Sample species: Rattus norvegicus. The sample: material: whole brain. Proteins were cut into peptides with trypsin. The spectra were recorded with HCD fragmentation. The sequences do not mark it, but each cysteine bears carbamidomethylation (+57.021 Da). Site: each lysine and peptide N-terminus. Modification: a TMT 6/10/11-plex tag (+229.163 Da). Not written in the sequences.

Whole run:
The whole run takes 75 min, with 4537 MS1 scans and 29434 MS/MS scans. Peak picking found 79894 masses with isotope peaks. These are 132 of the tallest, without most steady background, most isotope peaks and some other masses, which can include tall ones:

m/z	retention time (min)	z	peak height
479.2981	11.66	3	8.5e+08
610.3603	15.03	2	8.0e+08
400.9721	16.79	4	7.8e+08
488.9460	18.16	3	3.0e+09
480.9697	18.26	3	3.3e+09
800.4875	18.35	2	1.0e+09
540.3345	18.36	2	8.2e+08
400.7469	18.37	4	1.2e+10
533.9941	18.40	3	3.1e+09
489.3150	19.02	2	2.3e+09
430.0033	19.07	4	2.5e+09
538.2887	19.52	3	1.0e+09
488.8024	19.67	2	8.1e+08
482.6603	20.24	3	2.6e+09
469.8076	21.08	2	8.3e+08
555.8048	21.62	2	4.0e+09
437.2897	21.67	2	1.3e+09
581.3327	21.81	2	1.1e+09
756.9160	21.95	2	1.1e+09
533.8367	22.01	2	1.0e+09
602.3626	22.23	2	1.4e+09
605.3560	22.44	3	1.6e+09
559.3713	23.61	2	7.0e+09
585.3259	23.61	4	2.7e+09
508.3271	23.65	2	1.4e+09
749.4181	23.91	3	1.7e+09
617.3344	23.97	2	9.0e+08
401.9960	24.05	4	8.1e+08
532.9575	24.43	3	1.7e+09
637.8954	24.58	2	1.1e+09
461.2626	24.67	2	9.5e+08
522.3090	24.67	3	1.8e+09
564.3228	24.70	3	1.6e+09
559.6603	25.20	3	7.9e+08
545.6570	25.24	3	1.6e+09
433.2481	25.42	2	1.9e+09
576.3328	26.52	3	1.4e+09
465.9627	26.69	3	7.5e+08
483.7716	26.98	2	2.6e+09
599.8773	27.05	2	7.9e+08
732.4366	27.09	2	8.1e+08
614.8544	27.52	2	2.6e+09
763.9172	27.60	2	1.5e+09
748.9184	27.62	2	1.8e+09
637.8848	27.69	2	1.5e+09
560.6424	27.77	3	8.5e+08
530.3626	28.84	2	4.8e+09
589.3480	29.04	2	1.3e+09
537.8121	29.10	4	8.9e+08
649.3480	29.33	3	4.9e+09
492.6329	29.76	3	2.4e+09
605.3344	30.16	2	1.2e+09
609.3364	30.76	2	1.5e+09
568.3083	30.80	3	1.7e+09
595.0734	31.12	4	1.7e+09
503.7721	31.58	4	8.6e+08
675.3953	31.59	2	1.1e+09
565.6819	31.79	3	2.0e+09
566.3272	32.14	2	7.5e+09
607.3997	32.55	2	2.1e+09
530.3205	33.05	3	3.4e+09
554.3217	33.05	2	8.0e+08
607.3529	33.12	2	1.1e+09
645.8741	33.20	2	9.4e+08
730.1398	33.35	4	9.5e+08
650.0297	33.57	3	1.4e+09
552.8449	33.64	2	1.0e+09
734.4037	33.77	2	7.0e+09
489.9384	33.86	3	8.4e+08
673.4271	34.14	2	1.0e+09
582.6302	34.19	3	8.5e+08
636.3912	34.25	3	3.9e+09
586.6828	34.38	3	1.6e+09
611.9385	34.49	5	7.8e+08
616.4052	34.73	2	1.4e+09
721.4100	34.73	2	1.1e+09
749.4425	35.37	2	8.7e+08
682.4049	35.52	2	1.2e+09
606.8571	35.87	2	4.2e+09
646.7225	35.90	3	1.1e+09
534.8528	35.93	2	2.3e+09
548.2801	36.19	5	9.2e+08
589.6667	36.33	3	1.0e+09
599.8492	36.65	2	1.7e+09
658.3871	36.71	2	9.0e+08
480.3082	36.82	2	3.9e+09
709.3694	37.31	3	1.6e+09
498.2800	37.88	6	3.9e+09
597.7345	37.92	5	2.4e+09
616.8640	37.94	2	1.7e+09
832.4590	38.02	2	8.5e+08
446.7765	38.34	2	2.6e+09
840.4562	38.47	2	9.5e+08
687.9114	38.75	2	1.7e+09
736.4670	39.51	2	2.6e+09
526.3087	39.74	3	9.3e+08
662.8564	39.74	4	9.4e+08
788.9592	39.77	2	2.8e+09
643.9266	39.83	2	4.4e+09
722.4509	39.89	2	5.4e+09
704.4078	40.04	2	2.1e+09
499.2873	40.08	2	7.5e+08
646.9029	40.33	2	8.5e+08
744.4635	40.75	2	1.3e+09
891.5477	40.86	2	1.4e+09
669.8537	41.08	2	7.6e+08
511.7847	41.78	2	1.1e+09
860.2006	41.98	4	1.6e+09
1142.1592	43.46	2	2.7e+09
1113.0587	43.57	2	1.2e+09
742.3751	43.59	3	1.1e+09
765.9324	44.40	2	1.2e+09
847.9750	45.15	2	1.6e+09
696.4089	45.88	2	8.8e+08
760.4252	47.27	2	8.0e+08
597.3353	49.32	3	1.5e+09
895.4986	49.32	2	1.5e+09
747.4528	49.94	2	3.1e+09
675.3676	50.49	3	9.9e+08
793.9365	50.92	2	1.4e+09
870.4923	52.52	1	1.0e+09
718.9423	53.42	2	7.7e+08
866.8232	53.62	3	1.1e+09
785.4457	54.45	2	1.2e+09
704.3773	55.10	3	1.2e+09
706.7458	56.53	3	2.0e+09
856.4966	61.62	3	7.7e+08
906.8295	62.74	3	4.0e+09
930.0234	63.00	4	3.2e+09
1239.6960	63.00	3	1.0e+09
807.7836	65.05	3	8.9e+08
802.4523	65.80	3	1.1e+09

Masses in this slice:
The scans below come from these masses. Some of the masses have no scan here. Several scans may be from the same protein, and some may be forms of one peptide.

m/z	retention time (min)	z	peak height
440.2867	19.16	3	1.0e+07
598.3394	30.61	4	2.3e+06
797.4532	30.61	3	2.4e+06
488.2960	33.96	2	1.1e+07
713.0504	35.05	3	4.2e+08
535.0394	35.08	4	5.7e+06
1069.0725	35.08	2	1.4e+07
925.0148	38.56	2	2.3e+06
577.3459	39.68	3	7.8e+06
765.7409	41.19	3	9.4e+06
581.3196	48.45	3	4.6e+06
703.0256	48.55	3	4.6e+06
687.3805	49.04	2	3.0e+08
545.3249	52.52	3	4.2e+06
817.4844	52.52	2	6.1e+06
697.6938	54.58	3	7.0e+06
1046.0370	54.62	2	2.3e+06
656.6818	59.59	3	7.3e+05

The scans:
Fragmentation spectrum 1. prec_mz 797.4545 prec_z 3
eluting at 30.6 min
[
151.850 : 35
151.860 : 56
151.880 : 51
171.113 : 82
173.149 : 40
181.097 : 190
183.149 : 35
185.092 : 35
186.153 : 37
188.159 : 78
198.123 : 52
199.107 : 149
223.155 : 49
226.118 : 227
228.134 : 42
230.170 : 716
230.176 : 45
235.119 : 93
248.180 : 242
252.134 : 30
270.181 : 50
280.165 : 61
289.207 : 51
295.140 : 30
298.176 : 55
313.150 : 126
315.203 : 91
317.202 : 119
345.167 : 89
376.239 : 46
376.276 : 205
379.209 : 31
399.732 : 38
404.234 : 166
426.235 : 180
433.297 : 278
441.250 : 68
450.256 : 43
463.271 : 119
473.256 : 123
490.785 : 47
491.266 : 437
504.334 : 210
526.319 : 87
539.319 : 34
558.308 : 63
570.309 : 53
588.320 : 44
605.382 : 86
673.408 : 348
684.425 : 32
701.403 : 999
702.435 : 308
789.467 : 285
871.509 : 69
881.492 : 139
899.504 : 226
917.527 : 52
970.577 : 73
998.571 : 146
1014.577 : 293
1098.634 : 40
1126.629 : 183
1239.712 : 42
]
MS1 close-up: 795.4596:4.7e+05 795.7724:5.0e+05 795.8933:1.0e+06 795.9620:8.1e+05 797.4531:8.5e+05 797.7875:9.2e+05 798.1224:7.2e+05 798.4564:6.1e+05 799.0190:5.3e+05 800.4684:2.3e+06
What each peak is: {"376.276": "y1", "433.297": "y2", "504.334": "y3", "605.382": "y4", "702.435": "y5", "789.467": "y6", "917.527": "y7", "1014.577": "y8", "317.202": "b1", "404.234": "b2", "491.266": "b3", "588.320": "b4", "701.403": "b5", "899.504": "b7", "998.571": "b8", "1126.629": "b9", "1239.712": "b10", "684.425": "y5-H2O", "450.256": "y7-H2O^2", "473.256": "b3-H2O", "570.309": "b4-H2O", "881.492": "b7-H2O", "289.207": "a1", "376.239": "a2", "463.271": "a3", "673.408": "a5", "871.509": "a7", "970.577": "a8", "1098.634": "a9", "171.113": "int. PT-CO", "181.097": "int. PT-H2O", "185.092": "int. SP", "198.123": "int. PQ-CO", "199.107": "int. PT", "226.118": "int. PQ", "228.134": "int. VQ", "235.119": "int. HP", "280.165": "int. SPL-H2O", "295.140": "int. PQS-H2O", "298.176": "int. SPL", "313.150": "int. PQS", "379.209": "int. QLH", "426.235": "int. PTVQ", "539.319": "int. PTVQL", "230.170": "tag ion"}
Matches:
1. SSSPLPTVQLHPQSPTAGK 99%
Protein: Protocadherin 7 (Pcdh7, A0A8I6AB03)

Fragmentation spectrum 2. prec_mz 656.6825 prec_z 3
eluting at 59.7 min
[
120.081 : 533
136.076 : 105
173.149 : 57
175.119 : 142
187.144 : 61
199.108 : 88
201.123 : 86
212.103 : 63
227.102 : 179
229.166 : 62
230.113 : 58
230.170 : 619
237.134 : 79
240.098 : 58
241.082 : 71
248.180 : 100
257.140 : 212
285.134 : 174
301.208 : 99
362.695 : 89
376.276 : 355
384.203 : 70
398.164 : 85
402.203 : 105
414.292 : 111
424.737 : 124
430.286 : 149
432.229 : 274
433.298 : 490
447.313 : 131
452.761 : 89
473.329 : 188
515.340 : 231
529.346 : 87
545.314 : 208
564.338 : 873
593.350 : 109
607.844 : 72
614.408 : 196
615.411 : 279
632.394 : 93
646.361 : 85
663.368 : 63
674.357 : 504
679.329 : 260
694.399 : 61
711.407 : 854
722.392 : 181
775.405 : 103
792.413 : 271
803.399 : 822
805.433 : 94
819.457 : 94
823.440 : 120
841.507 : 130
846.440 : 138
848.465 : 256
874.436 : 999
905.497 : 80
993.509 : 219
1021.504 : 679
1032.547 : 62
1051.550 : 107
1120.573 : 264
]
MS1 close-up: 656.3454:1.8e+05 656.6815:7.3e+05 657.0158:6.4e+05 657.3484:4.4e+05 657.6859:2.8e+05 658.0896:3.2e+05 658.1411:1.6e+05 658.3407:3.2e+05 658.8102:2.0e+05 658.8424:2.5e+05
What each peak is: {"376.276": "y1", "433.298": "y2", "564.338": "y3", "711.407": "y4", "848.465": "y5", "424.737": "y5^2", "432.229": "b2", "545.314": "b3", "674.357": "b4", "803.399": "b5", "874.436": "b6", "1021.504": "b7", "1120.573": "b8", "646.361": "a4", "775.405": "a5", "846.440": "a6", "993.509": "a7", "237.134": "int. VH", "257.140": "int. HF-CO", "285.134": "int. HF", "384.203": "int. FVH", "120.081": "immonium F", "230.170": "tag ion"}
Matches:
1. SDLEEAFVHFMGK 99%
Protein: ADP-dependent glucokinase (Adpgk, G3V784)

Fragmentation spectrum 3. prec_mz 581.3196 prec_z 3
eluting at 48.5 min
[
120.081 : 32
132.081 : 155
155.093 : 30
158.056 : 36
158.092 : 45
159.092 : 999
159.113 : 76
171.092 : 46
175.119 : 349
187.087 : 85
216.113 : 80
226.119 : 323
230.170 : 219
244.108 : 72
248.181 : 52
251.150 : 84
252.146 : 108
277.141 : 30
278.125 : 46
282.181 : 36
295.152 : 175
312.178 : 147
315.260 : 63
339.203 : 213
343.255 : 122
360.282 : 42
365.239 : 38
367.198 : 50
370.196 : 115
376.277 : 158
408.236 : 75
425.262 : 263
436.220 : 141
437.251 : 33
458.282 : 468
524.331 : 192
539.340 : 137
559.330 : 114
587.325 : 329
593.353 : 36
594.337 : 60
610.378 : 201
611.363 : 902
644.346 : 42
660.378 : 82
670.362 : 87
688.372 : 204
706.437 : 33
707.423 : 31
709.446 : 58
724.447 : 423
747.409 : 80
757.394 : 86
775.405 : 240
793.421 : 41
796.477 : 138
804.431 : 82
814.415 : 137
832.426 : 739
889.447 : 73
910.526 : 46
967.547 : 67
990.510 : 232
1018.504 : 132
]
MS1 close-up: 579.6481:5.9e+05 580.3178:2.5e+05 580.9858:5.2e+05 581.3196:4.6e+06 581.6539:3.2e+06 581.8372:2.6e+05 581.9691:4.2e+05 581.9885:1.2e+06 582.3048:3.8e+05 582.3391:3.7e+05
What each peak is: {"175.119": "y1", "312.178": "y2", "425.262": "y3", "524.331": "y4", "611.363": "y5", "724.447": "y6", "910.526": "y7", "967.547": "y8", "343.255": "b1", "458.282": "b2", "587.325": "b3", "688.372": "b4", "775.405": "b5", "832.426": "b6", "1018.504": "b7", "158.092": "y1-NH3", "295.152": "y2-NH3", "408.236": "y3-NH3", "593.353": "y5-H2O", "594.337": "y5-NH3", "706.437": "y6-H2O", "707.423": "y6-NH3", "670.362": "b4-H2O", "757.394": "b5-H2O", "814.415": "b6-H2O", "315.260": "a1", "559.330": "a3", "660.378": "a4", "747.409": "a5", "804.431": "a6", "990.510": "a7", "216.113": "int. GW-CO", "244.108": "int. GW", "251.150": "int. LH", "437.251": "int. SVLH", "159.092": "immonium W", "230.170": "tag ion"}
Matches:
1. LDETSGWLSVLHR 99%
Protein: Protocadherin 7 (Pcdh7, A0A8I6AB03)

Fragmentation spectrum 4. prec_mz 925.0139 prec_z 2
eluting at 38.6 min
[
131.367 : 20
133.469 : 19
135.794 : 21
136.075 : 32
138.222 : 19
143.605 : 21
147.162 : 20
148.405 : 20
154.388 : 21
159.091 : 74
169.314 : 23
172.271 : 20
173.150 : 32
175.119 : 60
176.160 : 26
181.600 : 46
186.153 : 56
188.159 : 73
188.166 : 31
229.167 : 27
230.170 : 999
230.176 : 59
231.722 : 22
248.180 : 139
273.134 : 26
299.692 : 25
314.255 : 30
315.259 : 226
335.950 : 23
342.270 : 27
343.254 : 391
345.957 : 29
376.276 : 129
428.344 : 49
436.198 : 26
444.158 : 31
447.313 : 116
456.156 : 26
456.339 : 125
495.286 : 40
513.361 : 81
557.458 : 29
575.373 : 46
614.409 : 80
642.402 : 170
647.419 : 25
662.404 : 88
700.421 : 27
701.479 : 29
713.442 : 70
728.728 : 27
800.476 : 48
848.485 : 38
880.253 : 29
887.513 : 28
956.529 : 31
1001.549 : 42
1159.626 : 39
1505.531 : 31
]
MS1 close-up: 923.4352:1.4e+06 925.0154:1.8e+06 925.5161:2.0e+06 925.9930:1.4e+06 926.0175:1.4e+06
What each peak is: {"376.276": "y1", "447.313": "y2", "575.373": "y3", "662.404": "y4", "848.485": "y5", "343.254": "b1", "456.339": "b2", "513.361": "b3", "642.402": "b4", "713.442": "b5", "800.476": "b6", "887.513": "b7", "1001.549": "b8", "315.259": "a1", "428.344": "a2", "614.409": "a4", "159.091": "immonium W", "230.170": "tag ion"}
Matches:
1. LLGEASSNWSQAK 99%
Protein: Pleckstrin homology domain-containing family O member 1 (Plekho1, Q5BJM5)

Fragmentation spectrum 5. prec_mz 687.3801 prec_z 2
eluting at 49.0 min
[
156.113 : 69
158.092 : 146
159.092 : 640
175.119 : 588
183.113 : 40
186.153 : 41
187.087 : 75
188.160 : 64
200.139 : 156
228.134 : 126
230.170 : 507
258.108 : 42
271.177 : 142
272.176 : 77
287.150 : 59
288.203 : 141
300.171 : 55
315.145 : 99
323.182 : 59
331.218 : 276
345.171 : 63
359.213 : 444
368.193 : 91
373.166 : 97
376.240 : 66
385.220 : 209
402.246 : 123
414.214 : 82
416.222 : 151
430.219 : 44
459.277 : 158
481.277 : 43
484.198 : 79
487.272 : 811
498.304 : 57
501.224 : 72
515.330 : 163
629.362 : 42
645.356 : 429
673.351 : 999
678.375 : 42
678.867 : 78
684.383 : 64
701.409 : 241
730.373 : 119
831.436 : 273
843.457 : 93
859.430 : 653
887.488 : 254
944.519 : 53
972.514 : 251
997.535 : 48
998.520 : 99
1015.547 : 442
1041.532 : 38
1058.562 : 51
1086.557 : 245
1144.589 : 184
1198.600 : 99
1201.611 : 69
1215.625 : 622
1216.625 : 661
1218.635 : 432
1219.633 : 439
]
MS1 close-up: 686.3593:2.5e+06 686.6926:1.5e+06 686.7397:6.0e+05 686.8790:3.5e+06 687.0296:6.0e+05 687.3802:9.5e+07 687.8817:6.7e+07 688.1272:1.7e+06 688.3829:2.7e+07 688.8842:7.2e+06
What each peak is: {"175.119": "y1", "288.203": "y2", "402.246": "y3", "515.330": "y4", "701.409": "y5", "887.488": "y6", "1015.547": "y7", "359.213": "b1", "487.272": "b2", "673.351": "b3", "859.430": "b4", "972.514": "b5", "1086.557": "b6", "158.092": "y1-NH3", "271.177": "y2-NH3", "385.220": "y3-NH3", "498.304": "y4-NH3", "684.383": "y5-NH3", "998.520": "y7-NH3", "331.218": "a1", "459.277": "a2", "645.356": "a3", "831.436": "a4", "944.519": "a5", "1058.562": "a6", "678.375": "prec-H2O^2", "678.867": "prec-NH3^2", "200.139": "int. LN-CO", "228.134": "int. LN", "272.176": "int. WL-CO", "287.150": "int. QW-CO", "300.171": "int. WL", "315.145": "int. QW", "345.171": "int. WW-CO", "373.166": "int. WW", "414.214": "int. WLN", "501.224": "int. QWW", "159.092": "immonium W", "230.170": "tag ion"}
Matches:
1. EQWWLNLR 99%
Protein: ATP-dependent 6-phosphofructokinase, liver type (Pfkl, P30835)

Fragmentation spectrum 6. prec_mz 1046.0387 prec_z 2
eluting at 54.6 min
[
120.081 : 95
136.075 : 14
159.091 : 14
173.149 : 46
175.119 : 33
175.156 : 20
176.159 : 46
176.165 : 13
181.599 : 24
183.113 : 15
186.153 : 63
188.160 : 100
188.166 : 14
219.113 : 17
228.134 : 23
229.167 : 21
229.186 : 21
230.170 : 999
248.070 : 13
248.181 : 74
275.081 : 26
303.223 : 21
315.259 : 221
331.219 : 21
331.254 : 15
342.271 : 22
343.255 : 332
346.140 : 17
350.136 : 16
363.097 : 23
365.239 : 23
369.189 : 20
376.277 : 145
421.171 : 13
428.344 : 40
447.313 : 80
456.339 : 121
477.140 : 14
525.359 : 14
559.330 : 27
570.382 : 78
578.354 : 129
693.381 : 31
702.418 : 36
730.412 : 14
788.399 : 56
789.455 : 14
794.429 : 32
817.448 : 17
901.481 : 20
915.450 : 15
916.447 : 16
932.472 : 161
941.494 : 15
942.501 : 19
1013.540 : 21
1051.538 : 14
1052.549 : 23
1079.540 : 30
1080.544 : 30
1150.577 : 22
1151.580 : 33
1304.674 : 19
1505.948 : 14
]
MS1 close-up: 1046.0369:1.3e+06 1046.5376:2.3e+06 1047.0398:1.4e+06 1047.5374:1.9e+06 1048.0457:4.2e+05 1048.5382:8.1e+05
What each peak is: {"376.277": "y1", "447.313": "y2", "578.354": "y3", "693.381": "y4", "794.429": "y5", "941.494": "y6", "343.255": "b1", "456.339": "b2", "570.382": "b3", "730.412": "b4", "817.448": "b5", "932.472": "b6", "1079.540": "b7", "1150.577": "b8", "915.450": "b6-NH3", "315.259": "a1", "428.344": "a2", "702.418": "a4", "789.455": "a5", "219.113": "int. FA", "228.134": "int. LN", "248.070": "int. CS", "275.081": "int. NC", "350.136": "int. SDF", "363.097": "int. CSD", "421.171": "int. SDFA", "477.140": "int. NCSD", "120.081": "immonium F", "230.170": "tag ion", "916.447": "b6-NH3 isotope", "1080.544": "b7 isotope"}
Matches:
1. LLNCSDFAFTDMAK 99%
Protein: Vacuolar protein sorting-associated protein 33B (Vps33b, Q63616)

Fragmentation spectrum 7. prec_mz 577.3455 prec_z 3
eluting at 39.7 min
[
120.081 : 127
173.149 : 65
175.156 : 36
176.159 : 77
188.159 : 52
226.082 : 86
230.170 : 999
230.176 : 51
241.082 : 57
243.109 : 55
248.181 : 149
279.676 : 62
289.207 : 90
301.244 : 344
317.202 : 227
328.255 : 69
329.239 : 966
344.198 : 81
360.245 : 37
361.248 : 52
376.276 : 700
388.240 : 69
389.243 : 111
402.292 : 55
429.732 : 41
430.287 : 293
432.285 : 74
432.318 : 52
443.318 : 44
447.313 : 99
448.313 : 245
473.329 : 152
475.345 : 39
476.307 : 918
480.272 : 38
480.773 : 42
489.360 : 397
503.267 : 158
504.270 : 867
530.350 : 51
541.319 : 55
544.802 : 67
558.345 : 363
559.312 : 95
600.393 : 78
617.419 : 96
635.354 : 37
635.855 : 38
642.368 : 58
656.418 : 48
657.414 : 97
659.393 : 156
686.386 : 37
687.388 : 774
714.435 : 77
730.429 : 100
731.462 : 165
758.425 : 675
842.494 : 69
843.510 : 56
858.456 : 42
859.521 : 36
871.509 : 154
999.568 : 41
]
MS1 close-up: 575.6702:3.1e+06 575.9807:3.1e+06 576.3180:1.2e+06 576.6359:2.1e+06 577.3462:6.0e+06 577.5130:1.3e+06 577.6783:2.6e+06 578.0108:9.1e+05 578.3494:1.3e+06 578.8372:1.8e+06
What each peak is: {"376.276": "y1", "489.360": "y2", "617.419": "y3", "731.462": "y4", "859.521": "y5", "317.202": "b1", "430.287": "b2", "558.345": "b3", "687.388": "b4", "758.425": "b5", "871.509": "b6", "999.568": "b7", "600.393": "y3-NH3", "714.435": "y4-NH3", "842.494": "y5-NH3", "642.368": "y9-NH3^2", "541.319": "b3-NH3", "289.207": "a1", "402.292": "a2", "530.350": "a3", "659.393": "a4", "730.429": "a5", "843.510": "a6", "230.170": "tag ion"}
Matches:
1. SLQEALQNQLK 99%
Protein: Leucine zipper protein 2 (Luzp2, A0ABK0LMJ2)

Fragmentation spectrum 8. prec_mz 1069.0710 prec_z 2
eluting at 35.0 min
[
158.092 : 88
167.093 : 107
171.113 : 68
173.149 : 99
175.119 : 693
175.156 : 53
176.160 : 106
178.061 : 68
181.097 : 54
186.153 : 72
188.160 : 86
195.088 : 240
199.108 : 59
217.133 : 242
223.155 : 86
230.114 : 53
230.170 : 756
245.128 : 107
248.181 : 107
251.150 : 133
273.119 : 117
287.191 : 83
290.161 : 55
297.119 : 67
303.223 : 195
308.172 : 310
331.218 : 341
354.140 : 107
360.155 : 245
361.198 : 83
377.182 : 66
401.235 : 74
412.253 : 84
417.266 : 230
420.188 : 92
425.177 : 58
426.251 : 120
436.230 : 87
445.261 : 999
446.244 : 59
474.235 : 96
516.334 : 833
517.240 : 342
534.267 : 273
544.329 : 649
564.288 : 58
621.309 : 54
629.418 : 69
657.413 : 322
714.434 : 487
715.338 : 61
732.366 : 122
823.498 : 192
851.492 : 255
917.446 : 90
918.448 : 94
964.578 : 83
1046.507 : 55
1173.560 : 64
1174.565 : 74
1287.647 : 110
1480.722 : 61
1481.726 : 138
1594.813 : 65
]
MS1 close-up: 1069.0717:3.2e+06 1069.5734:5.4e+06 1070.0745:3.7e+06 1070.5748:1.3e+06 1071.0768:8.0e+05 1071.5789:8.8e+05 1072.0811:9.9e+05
What each peak is: {"175.119": "y1", "534.267": "y4", "732.366": "y6", "917.446": "y9", "1173.560": "y11", "1480.722": "y14", "331.218": "b1", "445.261": "b2", "544.329": "b3", "657.413": "b4", "714.434": "b5", "851.492": "b6", "964.578": "b7", "158.092": "y1-NH3", "273.119": "y2-NH3", "420.188": "y3-NH3", "517.240": "y4-NH3", "715.338": "y6-NH3", "303.223": "a1", "417.266": "a2", "516.334": "a3", "629.418": "a4", "823.498": "a6", "167.093": "int. GH-CO", "171.113": "int. LG", "181.097": "int. PT-H2O", "195.088": "int. GH", "199.108": "int. PT", "217.133": "int. PF-CO", "223.155": "int. HL-CO", "245.128": "int. PF", "251.150": "int. HL", "308.172": "int. LGH", "360.155": "int. PFD", "436.230": "int. GHLQ", "230.170": "tag ion", "918.448": "y9 isotope", "1174.565": "y11 isotope"}
Matches:
1. TNVLGHLQQGGAPTPFDR 99%
Protein: ATP-dependent 6-phosphofructokinase, liver type (Pfkl, P30835)

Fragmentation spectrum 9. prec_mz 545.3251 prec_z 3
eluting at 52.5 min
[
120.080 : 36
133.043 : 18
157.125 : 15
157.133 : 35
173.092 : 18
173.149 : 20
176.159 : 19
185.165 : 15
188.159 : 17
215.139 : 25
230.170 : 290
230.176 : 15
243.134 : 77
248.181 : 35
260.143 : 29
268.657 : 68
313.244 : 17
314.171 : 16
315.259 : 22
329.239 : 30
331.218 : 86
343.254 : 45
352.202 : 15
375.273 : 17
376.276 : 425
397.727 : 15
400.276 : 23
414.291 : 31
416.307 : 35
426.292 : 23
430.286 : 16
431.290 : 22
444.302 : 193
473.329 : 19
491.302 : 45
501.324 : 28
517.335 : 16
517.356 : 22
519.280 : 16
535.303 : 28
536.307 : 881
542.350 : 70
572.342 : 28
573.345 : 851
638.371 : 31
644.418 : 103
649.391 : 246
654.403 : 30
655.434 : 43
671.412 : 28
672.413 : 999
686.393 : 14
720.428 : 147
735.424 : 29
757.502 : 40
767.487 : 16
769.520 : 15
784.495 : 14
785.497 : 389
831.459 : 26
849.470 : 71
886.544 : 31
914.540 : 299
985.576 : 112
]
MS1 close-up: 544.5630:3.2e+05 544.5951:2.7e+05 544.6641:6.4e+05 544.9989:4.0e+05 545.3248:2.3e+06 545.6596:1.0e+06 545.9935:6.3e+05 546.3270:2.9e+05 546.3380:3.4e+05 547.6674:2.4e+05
What each peak is: {"376.276": "y1", "536.307": "y2", "268.657": "y2^2", "649.391": "y3", "720.428": "y4", "849.470": "y5", "331.218": "b1", "444.302": "b2", "573.345": "b3", "672.413": "b4", "785.497": "b5", "914.540": "b6", "985.576": "b7", "519.280": "y2-NH3", "260.143": "y2-NH3^2", "352.202": "y4-NH3^2", "831.459": "y5-H2O", "426.292": "b2-H2O", "654.403": "b4-H2O", "767.487": "b5-H2O", "416.307": "a2", "644.418": "a4", "757.502": "a5", "886.544": "a6", "215.139": "int. LE-CO", "243.134": "int. LE", "314.171": "int. LEA", "133.043": "immonium C(cam)", "230.170": "tag ion"}
Matches:
1. TLEVLEALCK 99%
Protein: BLOC-1-related complex subunit 6 (Borcs6, Q66H43)

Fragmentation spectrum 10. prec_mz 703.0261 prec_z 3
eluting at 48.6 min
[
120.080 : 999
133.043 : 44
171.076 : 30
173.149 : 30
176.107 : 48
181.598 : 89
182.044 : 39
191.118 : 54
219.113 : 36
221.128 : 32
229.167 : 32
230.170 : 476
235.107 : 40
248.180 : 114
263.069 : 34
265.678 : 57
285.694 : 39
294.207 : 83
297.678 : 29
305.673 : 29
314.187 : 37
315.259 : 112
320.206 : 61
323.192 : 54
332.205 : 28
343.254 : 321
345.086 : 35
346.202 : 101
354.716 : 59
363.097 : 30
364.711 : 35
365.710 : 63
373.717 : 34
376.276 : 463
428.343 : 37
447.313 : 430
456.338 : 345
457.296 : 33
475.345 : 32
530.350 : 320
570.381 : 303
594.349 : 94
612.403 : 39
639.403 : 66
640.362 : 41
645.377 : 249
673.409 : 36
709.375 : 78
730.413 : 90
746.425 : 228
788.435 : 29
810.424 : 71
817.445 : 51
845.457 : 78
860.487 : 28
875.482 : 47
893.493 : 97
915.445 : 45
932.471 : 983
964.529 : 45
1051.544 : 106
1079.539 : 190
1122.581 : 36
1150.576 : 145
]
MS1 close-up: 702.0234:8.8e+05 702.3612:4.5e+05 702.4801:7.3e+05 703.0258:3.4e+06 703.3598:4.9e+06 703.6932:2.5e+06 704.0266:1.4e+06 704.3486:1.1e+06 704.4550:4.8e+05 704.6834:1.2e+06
Against scan 6, this peptide measures about 15.99 Da heavier. Recurring here: scan 6's b3, b4, b5, b6, b7, b8, y1 and y2. Shifted by that mass: that scan's y3 to 594.349, y4 to 709.375, y5 to 810.424.
What each peak is: {"376.276": "y1", "447.313": "y2", "594.349": "y3", "297.678": "y3^2", "709.375": "y4", "810.424": "y5", "343.254": "b1", "456.338": "b2", "570.381": "b3", "730.413": "b4", "817.445": "b5", "932.471": "b6", "1079.539": "b7", "1150.576": "b8", "530.350": "y3-CH4SO", "265.678": "y3-CH4SO^2", "645.377": "y4-CH4SO", "746.425": "y5-CH4SO", "893.493": "y6-CH4SO", "964.529": "y7-CH4SO", "915.445": "b6-NH3", "315.259": "a1", "428.343": "a2", "1051.544": "a7", "1122.581": "a8", "191.118": "int. FA-CO", "219.113": "int. FA", "263.069": "int. DM[+15.9949]", "345.086": "int. CSD-H2O", "363.097": "int. CSD", "120.080": "immonium F", "133.043": "immonium C(cam)", "230.170": "tag ion"}
Matches:
1. LLNCSDFAFTDM[+15.9949]AK 99%
Protein: Vacuolar protein sorting-associated protein 33B (Vps33b, Q63616)

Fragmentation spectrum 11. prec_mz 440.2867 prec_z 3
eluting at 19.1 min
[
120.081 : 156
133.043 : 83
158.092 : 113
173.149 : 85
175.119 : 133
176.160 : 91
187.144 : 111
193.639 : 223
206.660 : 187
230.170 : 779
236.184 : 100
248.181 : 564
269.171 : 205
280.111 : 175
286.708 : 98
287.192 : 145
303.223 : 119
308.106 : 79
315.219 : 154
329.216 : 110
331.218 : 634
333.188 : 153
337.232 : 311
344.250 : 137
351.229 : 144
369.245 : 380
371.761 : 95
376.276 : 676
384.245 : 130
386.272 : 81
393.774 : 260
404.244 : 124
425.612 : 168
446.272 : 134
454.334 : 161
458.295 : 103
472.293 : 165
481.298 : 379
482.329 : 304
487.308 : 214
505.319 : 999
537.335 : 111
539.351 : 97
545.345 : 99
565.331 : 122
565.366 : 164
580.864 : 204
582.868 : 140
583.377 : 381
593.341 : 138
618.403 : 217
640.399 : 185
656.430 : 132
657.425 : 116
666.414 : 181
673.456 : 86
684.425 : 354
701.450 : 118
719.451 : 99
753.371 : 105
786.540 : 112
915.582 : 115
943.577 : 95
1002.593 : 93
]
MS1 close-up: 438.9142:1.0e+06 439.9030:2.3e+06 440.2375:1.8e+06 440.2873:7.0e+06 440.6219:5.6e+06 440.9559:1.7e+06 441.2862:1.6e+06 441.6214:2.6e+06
What each peak is: {"376.276": "y1", "505.319": "y2", "618.403": "y3", "719.451": "y4", "386.272": "b1", "193.639": "b1^2", "701.450": "b4", "351.229": "b4^2", "943.577": "b6", "472.293": "b6^2", "487.308": "y2-H2O", "482.329": "b2-NH3", "583.377": "b3-NH3", "684.425": "b4-NH3", "673.456": "a4", "915.582": "a6", "230.170": "tag ion"}
Matches:
1. RLTTIEK 50%
2. RITTLEK 50%
The sequence fits with Ile and with Leu.
Protein: PTPRF interacting protein alpha 3 (Ppfia3, A0A8I5XV57) (or a close relative)
Looks chimeric with: TPHCFLTGR, charge 3, m/z 439.90; its peaks: y1 175.119, y3 333.188, y4 446.272, b3 565.331, y5 593.341, y6 753.371

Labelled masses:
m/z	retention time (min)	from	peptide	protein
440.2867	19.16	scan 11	RLTTIEK (I or L uncertain)	Ppfia3 (or a close relative)
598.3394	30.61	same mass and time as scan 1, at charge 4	SSSPLPTVQLHPQSPTAGK	Pcdh7
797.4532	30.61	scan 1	SSSPLPTVQLHPQSPTAGK	Pcdh7
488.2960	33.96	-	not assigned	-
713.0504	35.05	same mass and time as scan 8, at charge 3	TNVLGHLQQGGAPTPFDR	Pfkl
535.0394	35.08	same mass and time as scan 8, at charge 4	TNVLGHLQQGGAPTPFDR	Pfkl
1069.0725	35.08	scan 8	TNVLGHLQQGGAPTPFDR	Pfkl
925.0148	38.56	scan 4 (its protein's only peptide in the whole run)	LLGEASSNWSQAK	Plekho1 (rests on one peptide)
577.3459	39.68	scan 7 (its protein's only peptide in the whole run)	SLQEALQNQLK	Luzp2 (rests on one peptide)
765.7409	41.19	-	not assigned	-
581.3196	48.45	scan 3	LDETSGWLSVLHR	Pcdh7
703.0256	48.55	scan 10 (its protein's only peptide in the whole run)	LLNCSDFAFTDM[+15.9949]AK	Vps33b (rests on one peptide)
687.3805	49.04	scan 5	EQWWLNLR	Pfkl
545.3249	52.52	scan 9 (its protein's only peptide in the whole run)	TLEVLEALCK	Borcs6 (rests on one peptide)
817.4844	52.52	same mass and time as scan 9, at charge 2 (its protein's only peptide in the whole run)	TLEVLEALCK	Borcs6 (rests on one peptide)
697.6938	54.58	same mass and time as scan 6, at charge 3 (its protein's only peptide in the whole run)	LLNCSDFAFTDMAK	Vps33b (rests on one peptide)
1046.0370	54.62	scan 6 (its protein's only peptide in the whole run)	LLNCSDFAFTDMAK	Vps33b (rests on one peptide)
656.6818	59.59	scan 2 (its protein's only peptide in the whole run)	SDLEEAFVHFMGK	Adpgk (rests on one peptide)

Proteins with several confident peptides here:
- Scans 1 and 3: 2 peptides of Protocadherin 7 (Pcdh7, A0A8I6AB03). These scans cover residues 360-372 and 998-1016 of its 1275 residues.
- Scans 5 and 8: 2 peptides of ATP-dependent 6-phosphofructokinase, liver type (Pfkl, P30835). These scans cover residues 655-672 and 738-745 of its 780 residues.